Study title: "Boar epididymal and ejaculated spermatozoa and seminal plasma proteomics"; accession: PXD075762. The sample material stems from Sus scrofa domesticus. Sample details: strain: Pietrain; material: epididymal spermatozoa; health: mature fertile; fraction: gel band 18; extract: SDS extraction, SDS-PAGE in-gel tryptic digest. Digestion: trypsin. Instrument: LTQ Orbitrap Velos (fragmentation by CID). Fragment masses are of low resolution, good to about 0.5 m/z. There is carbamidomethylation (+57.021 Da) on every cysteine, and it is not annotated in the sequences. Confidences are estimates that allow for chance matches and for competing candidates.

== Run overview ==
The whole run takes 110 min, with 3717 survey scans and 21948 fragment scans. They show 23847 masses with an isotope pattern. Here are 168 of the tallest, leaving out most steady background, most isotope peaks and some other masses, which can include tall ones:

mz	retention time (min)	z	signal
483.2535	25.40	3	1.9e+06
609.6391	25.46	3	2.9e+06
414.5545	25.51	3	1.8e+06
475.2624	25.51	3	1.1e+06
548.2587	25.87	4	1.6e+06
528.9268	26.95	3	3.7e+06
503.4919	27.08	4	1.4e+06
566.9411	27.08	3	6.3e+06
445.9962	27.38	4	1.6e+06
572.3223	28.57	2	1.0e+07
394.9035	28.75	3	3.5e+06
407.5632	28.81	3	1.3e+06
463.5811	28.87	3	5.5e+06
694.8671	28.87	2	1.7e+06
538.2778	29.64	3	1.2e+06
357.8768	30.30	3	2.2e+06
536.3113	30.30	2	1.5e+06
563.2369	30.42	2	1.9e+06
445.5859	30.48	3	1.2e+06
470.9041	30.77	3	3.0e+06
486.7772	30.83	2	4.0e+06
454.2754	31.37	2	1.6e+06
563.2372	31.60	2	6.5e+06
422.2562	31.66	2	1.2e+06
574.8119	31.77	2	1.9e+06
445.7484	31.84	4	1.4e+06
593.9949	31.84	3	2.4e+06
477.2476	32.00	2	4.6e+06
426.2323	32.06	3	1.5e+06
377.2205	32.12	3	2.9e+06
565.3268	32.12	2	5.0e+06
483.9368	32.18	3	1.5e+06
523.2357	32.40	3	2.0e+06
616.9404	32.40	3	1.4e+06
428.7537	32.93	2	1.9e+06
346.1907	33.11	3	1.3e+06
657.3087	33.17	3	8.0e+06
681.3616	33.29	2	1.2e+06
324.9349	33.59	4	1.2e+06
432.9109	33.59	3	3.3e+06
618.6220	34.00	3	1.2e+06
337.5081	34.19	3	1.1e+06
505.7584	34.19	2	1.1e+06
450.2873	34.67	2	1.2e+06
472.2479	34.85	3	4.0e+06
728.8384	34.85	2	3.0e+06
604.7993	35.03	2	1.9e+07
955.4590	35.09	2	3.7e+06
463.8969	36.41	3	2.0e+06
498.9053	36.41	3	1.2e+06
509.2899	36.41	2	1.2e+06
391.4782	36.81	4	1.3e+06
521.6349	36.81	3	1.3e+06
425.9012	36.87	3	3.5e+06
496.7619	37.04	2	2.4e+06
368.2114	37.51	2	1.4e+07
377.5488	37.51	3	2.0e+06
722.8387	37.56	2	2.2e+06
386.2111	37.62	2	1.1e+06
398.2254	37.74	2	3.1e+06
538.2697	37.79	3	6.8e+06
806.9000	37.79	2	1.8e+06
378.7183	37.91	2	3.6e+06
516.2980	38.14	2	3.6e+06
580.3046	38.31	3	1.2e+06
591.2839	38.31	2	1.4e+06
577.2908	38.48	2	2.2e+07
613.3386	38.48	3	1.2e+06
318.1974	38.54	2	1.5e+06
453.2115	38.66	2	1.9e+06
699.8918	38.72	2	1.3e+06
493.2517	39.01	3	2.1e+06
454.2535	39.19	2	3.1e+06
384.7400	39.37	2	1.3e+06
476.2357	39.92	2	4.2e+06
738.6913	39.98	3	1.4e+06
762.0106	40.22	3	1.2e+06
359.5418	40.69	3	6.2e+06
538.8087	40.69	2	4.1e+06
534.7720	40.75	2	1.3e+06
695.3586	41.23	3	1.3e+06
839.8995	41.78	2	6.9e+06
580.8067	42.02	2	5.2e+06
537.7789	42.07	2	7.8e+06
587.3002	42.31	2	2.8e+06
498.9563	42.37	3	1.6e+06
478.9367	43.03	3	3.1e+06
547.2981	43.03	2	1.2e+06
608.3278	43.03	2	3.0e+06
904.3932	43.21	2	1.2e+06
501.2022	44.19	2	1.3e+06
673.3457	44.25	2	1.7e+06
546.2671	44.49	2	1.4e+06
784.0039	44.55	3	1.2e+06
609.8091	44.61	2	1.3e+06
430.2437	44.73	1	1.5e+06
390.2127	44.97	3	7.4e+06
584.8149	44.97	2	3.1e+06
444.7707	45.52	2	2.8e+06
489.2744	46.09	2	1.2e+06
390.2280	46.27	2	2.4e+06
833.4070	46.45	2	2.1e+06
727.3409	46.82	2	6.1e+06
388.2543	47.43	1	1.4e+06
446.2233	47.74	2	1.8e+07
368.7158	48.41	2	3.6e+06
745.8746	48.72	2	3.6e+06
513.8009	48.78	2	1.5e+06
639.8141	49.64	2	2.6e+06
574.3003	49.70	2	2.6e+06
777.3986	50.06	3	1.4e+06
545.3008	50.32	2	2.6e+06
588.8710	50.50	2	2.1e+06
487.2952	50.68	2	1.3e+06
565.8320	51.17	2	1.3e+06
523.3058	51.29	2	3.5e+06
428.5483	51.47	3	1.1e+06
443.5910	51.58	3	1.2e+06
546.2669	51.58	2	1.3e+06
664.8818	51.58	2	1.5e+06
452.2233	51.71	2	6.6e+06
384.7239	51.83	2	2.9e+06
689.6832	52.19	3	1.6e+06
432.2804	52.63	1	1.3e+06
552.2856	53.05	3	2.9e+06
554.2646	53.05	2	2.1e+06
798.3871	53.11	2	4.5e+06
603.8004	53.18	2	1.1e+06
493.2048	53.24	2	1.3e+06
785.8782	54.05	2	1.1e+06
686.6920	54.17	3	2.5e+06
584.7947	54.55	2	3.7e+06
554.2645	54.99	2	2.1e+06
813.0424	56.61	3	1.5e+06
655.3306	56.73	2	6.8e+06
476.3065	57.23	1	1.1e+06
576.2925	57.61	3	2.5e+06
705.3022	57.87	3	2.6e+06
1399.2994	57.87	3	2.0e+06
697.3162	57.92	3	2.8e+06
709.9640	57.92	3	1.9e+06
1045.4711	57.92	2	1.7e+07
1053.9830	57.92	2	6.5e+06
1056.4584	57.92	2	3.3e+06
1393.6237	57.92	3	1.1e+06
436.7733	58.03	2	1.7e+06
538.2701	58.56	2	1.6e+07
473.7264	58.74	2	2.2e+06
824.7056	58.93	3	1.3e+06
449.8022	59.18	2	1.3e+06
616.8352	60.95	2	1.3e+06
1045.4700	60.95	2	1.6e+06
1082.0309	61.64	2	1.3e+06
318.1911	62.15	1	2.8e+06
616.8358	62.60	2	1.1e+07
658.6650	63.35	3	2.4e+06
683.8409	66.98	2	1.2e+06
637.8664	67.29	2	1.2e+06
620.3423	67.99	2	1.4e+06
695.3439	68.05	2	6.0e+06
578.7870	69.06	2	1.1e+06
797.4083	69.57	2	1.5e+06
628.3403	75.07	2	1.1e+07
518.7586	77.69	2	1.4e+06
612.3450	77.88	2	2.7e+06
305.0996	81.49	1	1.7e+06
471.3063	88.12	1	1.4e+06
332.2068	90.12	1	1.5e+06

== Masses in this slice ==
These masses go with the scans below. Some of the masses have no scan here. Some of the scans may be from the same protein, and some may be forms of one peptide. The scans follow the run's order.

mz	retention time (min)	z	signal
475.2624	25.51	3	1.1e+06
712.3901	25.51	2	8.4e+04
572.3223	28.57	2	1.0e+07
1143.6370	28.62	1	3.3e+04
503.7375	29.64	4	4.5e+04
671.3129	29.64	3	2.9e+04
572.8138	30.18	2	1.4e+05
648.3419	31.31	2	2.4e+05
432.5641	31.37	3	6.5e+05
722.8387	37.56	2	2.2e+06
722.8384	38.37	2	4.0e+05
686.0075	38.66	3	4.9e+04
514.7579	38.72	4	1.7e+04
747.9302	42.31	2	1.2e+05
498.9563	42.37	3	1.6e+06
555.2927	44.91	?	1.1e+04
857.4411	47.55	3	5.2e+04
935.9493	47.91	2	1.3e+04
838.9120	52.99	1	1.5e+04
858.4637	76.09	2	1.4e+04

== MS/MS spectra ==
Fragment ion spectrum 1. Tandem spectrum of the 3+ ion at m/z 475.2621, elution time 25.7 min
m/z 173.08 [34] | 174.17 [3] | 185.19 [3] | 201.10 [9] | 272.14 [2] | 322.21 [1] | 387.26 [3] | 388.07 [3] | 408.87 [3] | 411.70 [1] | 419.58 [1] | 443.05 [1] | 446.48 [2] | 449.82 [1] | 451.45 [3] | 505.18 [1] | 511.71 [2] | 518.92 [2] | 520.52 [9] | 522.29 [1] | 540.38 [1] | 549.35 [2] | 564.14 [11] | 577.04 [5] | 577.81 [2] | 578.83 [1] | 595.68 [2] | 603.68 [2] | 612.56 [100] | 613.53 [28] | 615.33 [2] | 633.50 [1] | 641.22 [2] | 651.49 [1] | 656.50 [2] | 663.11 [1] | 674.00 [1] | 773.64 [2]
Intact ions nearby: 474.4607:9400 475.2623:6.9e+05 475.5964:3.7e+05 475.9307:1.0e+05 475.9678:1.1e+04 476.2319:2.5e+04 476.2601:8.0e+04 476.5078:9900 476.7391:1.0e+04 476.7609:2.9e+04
Plausible peptides: {"SIAIHEPQCLKK": "99%"}
From: C2HC/C3H-type domain-containing protein (A0A8D1IDI5)
Peak labels:
m/z 173.08: a2
m/z 201.10: b2
m/z 272.14: b3
m/z 387.26: y6(2+)
m/z 408.87: y10(3+)
m/z 520.52: y8(2+)
m/z 577.04: y9(2+)
m/z 612.56: y10(2+)

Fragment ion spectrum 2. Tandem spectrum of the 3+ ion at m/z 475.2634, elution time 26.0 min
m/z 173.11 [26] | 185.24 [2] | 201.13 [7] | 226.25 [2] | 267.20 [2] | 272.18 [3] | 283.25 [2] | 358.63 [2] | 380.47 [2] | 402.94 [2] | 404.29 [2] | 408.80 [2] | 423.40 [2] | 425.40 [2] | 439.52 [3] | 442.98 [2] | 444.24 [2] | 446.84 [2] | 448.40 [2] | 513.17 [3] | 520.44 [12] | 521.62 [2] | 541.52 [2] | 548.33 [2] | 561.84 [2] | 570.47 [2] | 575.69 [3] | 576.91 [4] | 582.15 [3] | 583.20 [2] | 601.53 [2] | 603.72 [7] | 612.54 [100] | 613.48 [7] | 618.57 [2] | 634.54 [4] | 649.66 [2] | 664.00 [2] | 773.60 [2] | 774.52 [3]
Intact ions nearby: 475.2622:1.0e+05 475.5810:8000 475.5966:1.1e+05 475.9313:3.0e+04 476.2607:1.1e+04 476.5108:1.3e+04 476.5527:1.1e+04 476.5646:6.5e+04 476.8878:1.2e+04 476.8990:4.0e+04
Same precursor as scan 1 and at about the same time. Shared peaks include scan 1's b2, b3, y8(2+), y9(2+) and y10(2+).
Plausible peptides: {"SIAIHEPQCLKK": "95%"}
From: C2HC/C3H-type domain-containing protein (A0A8D1IDI5)
Peak labels:
m/z 173.11: a2
m/z 201.13: b2
m/z 272.18: b3
m/z 520.44: y8(2+)
m/z 548.33: y4
m/z 576.91: y9(2+)
m/z 612.54: y10(2+)
m/z 773.60: y6

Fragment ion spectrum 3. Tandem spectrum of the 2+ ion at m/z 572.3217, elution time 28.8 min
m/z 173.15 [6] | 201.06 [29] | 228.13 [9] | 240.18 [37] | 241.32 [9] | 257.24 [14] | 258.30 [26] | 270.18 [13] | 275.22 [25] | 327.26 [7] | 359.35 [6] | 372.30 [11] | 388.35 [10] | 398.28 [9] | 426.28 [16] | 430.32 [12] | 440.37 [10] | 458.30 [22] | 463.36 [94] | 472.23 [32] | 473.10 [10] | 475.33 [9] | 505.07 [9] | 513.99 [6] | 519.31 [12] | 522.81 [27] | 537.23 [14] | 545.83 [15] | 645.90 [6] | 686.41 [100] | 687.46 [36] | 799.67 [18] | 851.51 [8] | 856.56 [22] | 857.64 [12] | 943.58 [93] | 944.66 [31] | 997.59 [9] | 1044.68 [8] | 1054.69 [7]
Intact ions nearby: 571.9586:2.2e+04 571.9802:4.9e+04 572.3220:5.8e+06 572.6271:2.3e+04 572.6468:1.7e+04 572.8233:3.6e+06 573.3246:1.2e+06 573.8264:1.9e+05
Plausible peptides: {"VTSGLNPSIQK": "98%"}
From: Serine/threonine-protein phosphatase (A0A481CXK8)
Peak labels:
m/z 173.15: a2
m/z 201.06: b2
m/z 257.24: y2-H2O
m/z 270.18: b3-H2O
m/z 275.22: y2
m/z 327.26: b4-H2O
m/z 388.35: y3
m/z 430.32: a5
m/z 440.37: b5-H2O
m/z 458.30: b5
m/z 463.36: y9-H2O(2+)
m/z 472.23: y9(2+)
m/z 475.33: y4
m/z 513.99: y10-H2O(2+)
m/z 522.81: y10(2+)
m/z 686.41: y6
m/z 687.46: y6 M+1
m/z 799.67: y7
m/z 851.51: b9-H2O
m/z 856.56: y8
m/z 857.64: y8 M+1
m/z 943.58: y9
m/z 944.66: y9 M+1
m/z 997.59: b10
m/z 1044.68: y10

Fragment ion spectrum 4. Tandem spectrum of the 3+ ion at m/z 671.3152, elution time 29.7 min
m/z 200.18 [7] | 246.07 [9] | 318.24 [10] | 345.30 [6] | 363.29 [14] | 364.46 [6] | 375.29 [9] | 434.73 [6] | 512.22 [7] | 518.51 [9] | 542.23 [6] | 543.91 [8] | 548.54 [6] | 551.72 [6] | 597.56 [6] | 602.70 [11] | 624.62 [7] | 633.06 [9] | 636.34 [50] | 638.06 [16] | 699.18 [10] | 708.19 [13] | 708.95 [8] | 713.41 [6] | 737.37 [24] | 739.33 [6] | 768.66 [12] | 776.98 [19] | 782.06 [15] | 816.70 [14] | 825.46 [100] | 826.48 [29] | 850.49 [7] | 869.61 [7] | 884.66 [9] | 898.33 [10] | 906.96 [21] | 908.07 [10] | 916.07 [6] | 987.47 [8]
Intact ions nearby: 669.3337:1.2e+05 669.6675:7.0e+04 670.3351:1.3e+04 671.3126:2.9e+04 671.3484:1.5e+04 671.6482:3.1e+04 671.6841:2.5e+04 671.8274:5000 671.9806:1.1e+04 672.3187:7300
Plausible peptides: {"AKYPHDVVN[+0.9840]HLSCDEAR": "95%"}
From: Sperm acrosome associated 9 (A0A4X1T5H9)
Peak labels:
m/z 200.18: b2
m/z 345.30: b3-H2O
m/z 363.29: b3
m/z 375.29: y3
m/z 518.51: y13(3+)
m/z 551.72: y9(2+)
m/z 597.56: b5
m/z 708.19: y12(2+)
m/z 737.37: y6
m/z 776.98: y13(2+)
m/z 825.46: y14(2+)
m/z 850.49: y7
m/z 906.96: y15(2+)
m/z 987.47: y8

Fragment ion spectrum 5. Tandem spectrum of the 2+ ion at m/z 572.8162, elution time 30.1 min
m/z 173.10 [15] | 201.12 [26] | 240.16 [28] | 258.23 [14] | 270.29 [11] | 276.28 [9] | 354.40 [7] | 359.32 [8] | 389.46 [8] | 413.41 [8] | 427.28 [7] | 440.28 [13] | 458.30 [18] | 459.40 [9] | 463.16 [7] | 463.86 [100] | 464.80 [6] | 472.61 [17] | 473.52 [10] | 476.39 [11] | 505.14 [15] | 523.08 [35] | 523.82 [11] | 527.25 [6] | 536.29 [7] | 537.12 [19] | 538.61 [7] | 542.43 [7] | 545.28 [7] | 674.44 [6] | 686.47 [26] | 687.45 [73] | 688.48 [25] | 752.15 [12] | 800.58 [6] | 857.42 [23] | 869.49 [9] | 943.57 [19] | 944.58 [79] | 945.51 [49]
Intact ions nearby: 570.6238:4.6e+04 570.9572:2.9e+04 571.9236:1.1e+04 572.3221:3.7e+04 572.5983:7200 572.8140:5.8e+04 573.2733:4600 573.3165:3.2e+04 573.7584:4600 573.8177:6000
Compared with scan 3, this peptide measures about 0.99 Da heavier. The peaks in common include that scan's b2, b5 and y10(2+).
Plausible peptides: {"VTSGLNPSIQ[+0.9840]K": "95%"}
From: Serine/threonine-protein phosphatase (A0A481CXK8)
Peak labels:
m/z 173.10: a2
m/z 201.12: b2
m/z 258.23: y2-H2O
m/z 270.29: b3-H2O
m/z 276.28: y2
m/z 389.46: y3
m/z 440.28: b5-H2O
m/z 458.30: b5
m/z 463.86: y9-H2O(2+)
m/z 476.39: y4
m/z 523.08: y10(2+)
m/z 687.45: y6
m/z 688.48: y6 M+1
m/z 800.58: y7
m/z 857.42: y8
m/z 869.49: b9
m/z 944.58: y9
m/z 945.51: y9 M+1

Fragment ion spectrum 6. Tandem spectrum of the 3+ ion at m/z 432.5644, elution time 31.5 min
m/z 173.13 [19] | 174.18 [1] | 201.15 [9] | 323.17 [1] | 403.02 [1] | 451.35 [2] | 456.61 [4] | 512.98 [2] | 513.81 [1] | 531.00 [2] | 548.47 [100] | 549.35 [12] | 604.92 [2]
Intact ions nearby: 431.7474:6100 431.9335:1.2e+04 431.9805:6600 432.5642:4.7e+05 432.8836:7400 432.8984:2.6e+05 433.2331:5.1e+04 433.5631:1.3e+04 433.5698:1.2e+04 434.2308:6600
Plausible peptides: {"SIAIHEPQCLK": "99%"}
From: C2HC/C3H-type domain-containing protein (A0A8D1IDI5)
Peak labels:
m/z 173.13: a2
m/z 201.15: b2
m/z 456.61: y7(2+)
m/z 548.47: y9(2+) or y4

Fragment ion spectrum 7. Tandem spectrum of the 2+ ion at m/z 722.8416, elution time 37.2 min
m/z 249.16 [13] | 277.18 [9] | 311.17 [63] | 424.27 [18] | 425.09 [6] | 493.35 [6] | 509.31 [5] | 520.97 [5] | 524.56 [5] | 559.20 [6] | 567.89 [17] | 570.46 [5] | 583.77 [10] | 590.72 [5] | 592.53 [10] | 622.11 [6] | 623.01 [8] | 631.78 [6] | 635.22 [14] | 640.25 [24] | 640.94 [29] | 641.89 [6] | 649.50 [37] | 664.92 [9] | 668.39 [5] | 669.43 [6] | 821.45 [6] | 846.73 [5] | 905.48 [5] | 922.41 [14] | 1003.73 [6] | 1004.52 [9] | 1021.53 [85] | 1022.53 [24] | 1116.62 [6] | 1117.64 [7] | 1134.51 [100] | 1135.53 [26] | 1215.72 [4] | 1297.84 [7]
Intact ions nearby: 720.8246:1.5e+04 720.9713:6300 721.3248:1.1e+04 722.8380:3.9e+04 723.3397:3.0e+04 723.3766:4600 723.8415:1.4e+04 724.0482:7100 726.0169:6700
Plausible peptides: {"ASNYRN[+0.9840]NTVLYE": "40%", "ASNYRNN[+0.9840]TVLYE": "35%", "ASN[+0.9840]YRNNTVLYE": "20%"}
These differ only in where the modification sits.
From: Serine/threonine-protein phosphatase (A0A481CXK8)
Peak labels (top candidate):
m/z 311.17: y2
m/z 424.27: y3
m/z 425.09: y3 M+1
m/z 567.89: b10(2+)
m/z 592.53: b5
m/z 649.50: b11(2+)
m/z 821.45: b7
m/z 905.48: b8-NH3
m/z 922.41: b8
m/z 1004.52: b9-NH3
m/z 1021.53: b9
m/z 1022.53: b9 M+1
m/z 1116.62: b10-H2O
m/z 1117.64: b10-NH3
m/z 1134.51: b10
m/z 1135.53: b10 M+1
m/z 1297.84: b11

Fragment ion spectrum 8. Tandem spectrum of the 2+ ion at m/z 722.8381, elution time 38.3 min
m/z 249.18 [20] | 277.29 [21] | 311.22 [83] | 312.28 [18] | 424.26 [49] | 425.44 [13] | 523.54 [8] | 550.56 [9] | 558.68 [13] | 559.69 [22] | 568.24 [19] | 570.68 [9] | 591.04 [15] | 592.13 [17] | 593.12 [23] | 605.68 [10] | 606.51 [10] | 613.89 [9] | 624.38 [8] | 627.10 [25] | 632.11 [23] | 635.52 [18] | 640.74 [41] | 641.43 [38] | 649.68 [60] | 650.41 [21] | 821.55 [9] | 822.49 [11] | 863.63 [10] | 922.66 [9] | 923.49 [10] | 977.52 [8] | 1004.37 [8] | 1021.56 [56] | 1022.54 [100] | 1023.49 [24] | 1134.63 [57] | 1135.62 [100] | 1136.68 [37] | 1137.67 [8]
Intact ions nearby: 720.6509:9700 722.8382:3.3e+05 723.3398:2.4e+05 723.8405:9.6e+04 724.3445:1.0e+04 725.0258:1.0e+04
Plausible peptides: {"ASNYRNN[+0.9840]TVLYE": "40%", "ASN[+0.9840]YRNNTVLYE": "35%", "ASNYRN[+0.9840]NTVLYE": "20%"}
These differ only in where the modification sits.
From: Serine/threonine-protein phosphatase (A0A481CXK8)
Peak labels (top candidate):
m/z 311.22: y2
m/z 424.26: y3
m/z 425.44: y3 M+1
m/z 523.54: y4
m/z 624.38: y5
m/z 649.68: b11(2+)
m/z 821.55: b7
m/z 1004.37: b9-NH3
m/z 1021.56: b9
m/z 1134.63: b10

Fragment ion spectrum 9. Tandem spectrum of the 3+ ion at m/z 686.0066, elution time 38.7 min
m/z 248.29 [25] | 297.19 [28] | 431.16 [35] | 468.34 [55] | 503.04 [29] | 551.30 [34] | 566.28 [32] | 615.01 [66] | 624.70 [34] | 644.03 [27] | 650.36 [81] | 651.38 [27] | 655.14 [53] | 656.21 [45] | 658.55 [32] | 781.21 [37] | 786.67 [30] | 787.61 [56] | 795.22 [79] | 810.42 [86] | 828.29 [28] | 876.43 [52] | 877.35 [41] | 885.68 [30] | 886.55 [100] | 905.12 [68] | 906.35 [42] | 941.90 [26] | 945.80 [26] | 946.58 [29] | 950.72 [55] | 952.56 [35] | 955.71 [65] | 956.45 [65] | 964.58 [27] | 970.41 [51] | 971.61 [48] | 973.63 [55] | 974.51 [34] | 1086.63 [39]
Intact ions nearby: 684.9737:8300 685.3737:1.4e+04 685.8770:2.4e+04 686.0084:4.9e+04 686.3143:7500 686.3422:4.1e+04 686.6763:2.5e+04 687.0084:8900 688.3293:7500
Plausible peptides: {"RPPTVVCYICGREYGTK": "99%"}
From: C2HC/C3H-type domain-containing protein (A0A8D1IDI5)
Peak labels:
m/z 248.29: y2
m/z 468.34: y4
m/z 551.30: b5
m/z 650.36: b6
m/z 651.38: b6 M+1
m/z 795.22: b13(2+)
m/z 810.42: y7 or b7
m/z 876.43: b14(2+)
m/z 905.12: b15(2+)
m/z 941.90: y16-NH3(2+) or y16-H2O(2+)
m/z 946.58: b16-H2O(2+)
m/z 950.72: y16(2+)
m/z 955.71: b16(2+)
m/z 970.41: y8
m/z 973.63: b8
m/z 974.51: b8 M+1
m/z 1086.63: b9

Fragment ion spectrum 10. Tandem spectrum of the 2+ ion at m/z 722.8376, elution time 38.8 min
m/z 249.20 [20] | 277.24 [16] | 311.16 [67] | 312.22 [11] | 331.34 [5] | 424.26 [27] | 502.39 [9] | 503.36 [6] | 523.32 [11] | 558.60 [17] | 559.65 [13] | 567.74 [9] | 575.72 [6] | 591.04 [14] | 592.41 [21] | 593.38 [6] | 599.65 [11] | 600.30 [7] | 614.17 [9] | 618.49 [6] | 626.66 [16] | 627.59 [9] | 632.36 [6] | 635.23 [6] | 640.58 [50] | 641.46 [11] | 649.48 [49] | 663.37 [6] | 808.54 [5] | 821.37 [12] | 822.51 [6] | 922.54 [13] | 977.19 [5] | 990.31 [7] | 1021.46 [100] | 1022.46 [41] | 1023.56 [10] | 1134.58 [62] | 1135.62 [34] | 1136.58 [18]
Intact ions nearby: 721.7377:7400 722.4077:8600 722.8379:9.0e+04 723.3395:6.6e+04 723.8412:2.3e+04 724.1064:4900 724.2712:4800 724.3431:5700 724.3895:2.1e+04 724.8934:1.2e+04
Plausible peptides: {"ASNYRNN[+0.9840]TVLYE": "35%", "ASN[+0.9840]YRNNTVLYE": "30%", "ASNYRN[+0.9840]NTVLYE": "25%"}
These differ only in where the modification sits.
From: Serine/threonine-protein phosphatase (A0A481CXK8)
Peak labels (top candidate):
m/z 311.16: y2
m/z 424.26: y3
m/z 523.32: y4
m/z 567.74: b10(2+)
m/z 592.41: b5
m/z 593.38: b5 M+1
m/z 649.48: b11(2+)
m/z 821.37: b7
m/z 822.51: b7 M+1
m/z 922.54: b8
m/z 1021.46: b9
m/z 1022.46: b9 M+1
m/z 1134.58: b10
m/z 1135.62: b10 M+1

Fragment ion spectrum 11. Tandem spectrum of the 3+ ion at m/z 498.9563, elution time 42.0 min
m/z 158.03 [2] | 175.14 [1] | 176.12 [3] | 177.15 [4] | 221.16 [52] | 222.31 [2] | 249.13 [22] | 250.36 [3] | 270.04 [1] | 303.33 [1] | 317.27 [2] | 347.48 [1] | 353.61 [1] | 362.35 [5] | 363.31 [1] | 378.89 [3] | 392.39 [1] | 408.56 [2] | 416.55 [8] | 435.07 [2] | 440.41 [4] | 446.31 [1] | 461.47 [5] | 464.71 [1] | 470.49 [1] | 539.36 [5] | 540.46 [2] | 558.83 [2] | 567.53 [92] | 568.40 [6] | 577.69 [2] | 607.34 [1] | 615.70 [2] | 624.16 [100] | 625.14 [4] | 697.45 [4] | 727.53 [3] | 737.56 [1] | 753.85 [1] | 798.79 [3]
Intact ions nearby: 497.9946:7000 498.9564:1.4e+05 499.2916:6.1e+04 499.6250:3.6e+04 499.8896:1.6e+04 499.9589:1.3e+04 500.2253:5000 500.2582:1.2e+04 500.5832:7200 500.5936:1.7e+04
Plausible peptides: {"TFLPDRLLVHQR": "50%", "TFLPDRLIVHQR": "50%"}
These differ only by I and L, which have the same mass.
From: C2HC/C3H-type domain-containing protein (A0A8D1IDI5)
Peak labels (top candidate):
m/z 221.16: a2
m/z 249.13: b2
m/z 362.35: b3
m/z 363.31: b3 M+1
m/z 416.55: y10(3+)
m/z 440.41: y3
m/z 461.47: y7(2+)
m/z 539.36: y4
m/z 540.46: y4 M+1
m/z 567.53: y9(2+)
m/z 624.16: y10(2+)
m/z 697.45: y11(2+)

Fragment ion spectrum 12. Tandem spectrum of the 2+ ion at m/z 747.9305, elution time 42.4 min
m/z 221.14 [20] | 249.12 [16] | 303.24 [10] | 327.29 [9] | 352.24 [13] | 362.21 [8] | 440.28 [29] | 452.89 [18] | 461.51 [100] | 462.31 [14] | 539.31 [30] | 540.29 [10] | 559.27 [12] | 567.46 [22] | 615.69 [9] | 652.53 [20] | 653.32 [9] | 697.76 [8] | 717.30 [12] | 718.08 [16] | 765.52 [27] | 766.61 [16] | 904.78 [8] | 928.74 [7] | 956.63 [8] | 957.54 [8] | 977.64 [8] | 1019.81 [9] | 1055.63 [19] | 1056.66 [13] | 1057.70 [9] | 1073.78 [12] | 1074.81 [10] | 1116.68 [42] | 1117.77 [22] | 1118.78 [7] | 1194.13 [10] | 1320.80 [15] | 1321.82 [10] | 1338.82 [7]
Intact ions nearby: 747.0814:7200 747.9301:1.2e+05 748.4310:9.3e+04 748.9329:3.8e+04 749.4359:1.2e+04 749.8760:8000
Plausible peptides: {"TFLPDRLLVHQR": "50%", "TFLPDRLIVHQR": "50%"}
These differ only by I and L, which have the same mass.
From: C2HC/C3H-type domain-containing protein (A0A8D1IDI5)
Peak labels (top candidate):
m/z 221.14: a2
m/z 249.12: b2
m/z 303.24: y2
m/z 362.21: b3
m/z 440.28: y3
m/z 461.51: y7(2+)
m/z 539.31: y4
m/z 540.29: y4 M+1
m/z 567.46: y9(2+)
m/z 652.53: y5
m/z 697.76: y11(2+)
m/z 765.52: y6
m/z 766.61: y6 M+1
m/z 904.78: y7-NH3
m/z 928.74: a8
m/z 956.63: b8
m/z 1055.63: b9
m/z 1056.66: b9 M+1
m/z 1116.68: y9-NH3
m/z 1117.77: y9-NH3 M+1
m/z 1320.80: b11
m/z 1321.82: b11 M+1

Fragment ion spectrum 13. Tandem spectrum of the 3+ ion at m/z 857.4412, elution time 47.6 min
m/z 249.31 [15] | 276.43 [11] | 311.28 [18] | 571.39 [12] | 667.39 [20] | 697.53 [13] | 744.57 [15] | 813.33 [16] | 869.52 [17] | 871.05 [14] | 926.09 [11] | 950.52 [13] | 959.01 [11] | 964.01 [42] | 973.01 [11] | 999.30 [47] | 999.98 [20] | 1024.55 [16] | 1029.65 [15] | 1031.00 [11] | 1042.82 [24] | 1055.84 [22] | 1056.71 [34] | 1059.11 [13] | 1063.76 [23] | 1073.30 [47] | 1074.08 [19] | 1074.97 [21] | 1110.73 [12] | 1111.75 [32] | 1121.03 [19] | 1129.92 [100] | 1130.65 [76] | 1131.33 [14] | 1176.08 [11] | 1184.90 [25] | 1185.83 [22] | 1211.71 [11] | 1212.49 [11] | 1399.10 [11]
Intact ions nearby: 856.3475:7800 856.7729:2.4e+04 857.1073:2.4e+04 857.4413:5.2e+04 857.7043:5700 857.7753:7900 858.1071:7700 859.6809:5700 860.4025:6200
Plausible peptides: {"VTSGLNPSIQKASNYRNNTVLYE picked at isotope +2": "85%"}
From: Serine/threonine-protein phosphatase (A0A481CXK8)
Peak labels:
m/z 311.28: y2
m/z 869.52: b9
m/z 950.52: y16(2+)
m/z 964.01: b18-H2O(2+)
m/z 973.01: b18(2+)
m/z 999.30: y17(2+)
m/z 1055.84: y18(2+)
m/z 1073.30: b20(2+)
m/z 1129.92: b21(2+)
m/z 1184.90: y21(2+)

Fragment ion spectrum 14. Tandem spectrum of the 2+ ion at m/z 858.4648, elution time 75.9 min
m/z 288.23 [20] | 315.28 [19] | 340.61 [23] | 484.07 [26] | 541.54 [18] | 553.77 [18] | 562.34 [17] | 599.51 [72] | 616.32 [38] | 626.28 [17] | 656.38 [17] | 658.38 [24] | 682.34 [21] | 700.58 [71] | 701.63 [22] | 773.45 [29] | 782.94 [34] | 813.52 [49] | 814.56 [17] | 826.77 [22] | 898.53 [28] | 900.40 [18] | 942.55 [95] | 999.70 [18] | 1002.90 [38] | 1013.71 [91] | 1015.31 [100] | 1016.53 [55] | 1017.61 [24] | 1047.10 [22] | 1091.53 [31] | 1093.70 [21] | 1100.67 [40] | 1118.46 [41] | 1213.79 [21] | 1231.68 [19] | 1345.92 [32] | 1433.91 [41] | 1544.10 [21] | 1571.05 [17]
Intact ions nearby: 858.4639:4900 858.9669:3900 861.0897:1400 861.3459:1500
Plausible peptides: {"VALSNW[+31.9898]AELTPELLK": "90%"}
From: Rhophilin associated tail protein 1 (ROPN1, I3LT05)
Peak labels:
m/z 599.51: y5
m/z 616.32: y10(2+)
m/z 700.58: y6
m/z 701.63: y6 M+1
m/z 773.45: y13(2+)
m/z 813.52: y7
m/z 814.56: y7 M+1
m/z 942.55: y8
m/z 999.70: b9-NH3
m/z 1013.71: y9
m/z 1100.67: b10-NH3
m/z 1213.79: y10-H2O
m/z 1231.68: y10
m/z 1345.92: y11

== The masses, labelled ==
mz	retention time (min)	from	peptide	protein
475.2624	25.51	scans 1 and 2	SIAIHEPQCLKK	C2HC/C3H-type domain-containing protein (A0A8D1IDI5)
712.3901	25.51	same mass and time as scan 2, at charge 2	SIAIHEPQCLKK	C2HC/C3H-type domain-containing protein (A0A8D1IDI5)
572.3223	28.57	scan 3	VTSGLNPSIQK	Serine/threonine-protein phosphatase (A0A481CXK8)
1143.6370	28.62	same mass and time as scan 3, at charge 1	VTSGLNPSIQK	Serine/threonine-protein phosphatase (A0A481CXK8)
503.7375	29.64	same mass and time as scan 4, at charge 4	AKYPHDVVN[+0.9840]HLSCDEAR	Sperm acrosome associated 9 (A0A4X1T5H9)
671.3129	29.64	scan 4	AKYPHDVVN[+0.9840]HLSCDEAR	Sperm acrosome associated 9 (A0A4X1T5H9)
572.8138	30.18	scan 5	VTSGLNPSIQ[+0.9840]K	Serine/threonine-protein phosphatase (A0A481CXK8)
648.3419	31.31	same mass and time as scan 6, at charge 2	SIAIHEPQCLK	C2HC/C3H-type domain-containing protein (A0A8D1IDI5)
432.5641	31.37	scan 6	SIAIHEPQCLK	C2HC/C3H-type domain-containing protein (A0A8D1IDI5)
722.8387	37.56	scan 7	ASNYRN[+0.9840]NTVLYE (site uncertain)	Serine/threonine-protein phosphatase (A0A481CXK8)
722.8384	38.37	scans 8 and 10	ASNYRNN[+0.9840]TVLYE (site uncertain)	Serine/threonine-protein phosphatase (A0A481CXK8)
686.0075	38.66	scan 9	RPPTVVCYICGREYGTK	C2HC/C3H-type domain-containing protein (A0A8D1IDI5)
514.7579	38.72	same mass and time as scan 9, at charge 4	RPPTVVCYICGREYGTK	C2HC/C3H-type domain-containing protein (A0A8D1IDI5)
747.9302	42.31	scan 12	TFLPDRLLVHQR (I or L uncertain)	C2HC/C3H-type domain-containing protein (A0A8D1IDI5)
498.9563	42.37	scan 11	TFLPDRLLVHQR (I or L uncertain)	C2HC/C3H-type domain-containing protein (A0A8D1IDI5)
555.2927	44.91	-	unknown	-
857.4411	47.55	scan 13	VTSGLNPSIQKASNYRNNTVLYE picked at isotope +2	Serine/threonine-protein phosphatase (A0A481CXK8)
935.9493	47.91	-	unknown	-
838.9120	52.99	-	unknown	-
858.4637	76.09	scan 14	VALSNW[+31.9898]AELTPELLK	ROPN1

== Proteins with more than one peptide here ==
- Scans 1, 2, 6, 9, 11 and 12: 4 peptides of C2HC/C3H-type domain-containing protein (A0A8D1IDI5). These scans cover residues 173-184 and 351-379 of its 461 residues.
- Scans 3, 5, 7, 8, 10 and 13: 3 peptides of Serine/threonine-protein phosphatase (A0A481CXK8). These scans cover residues 315-337 of its 337 residues.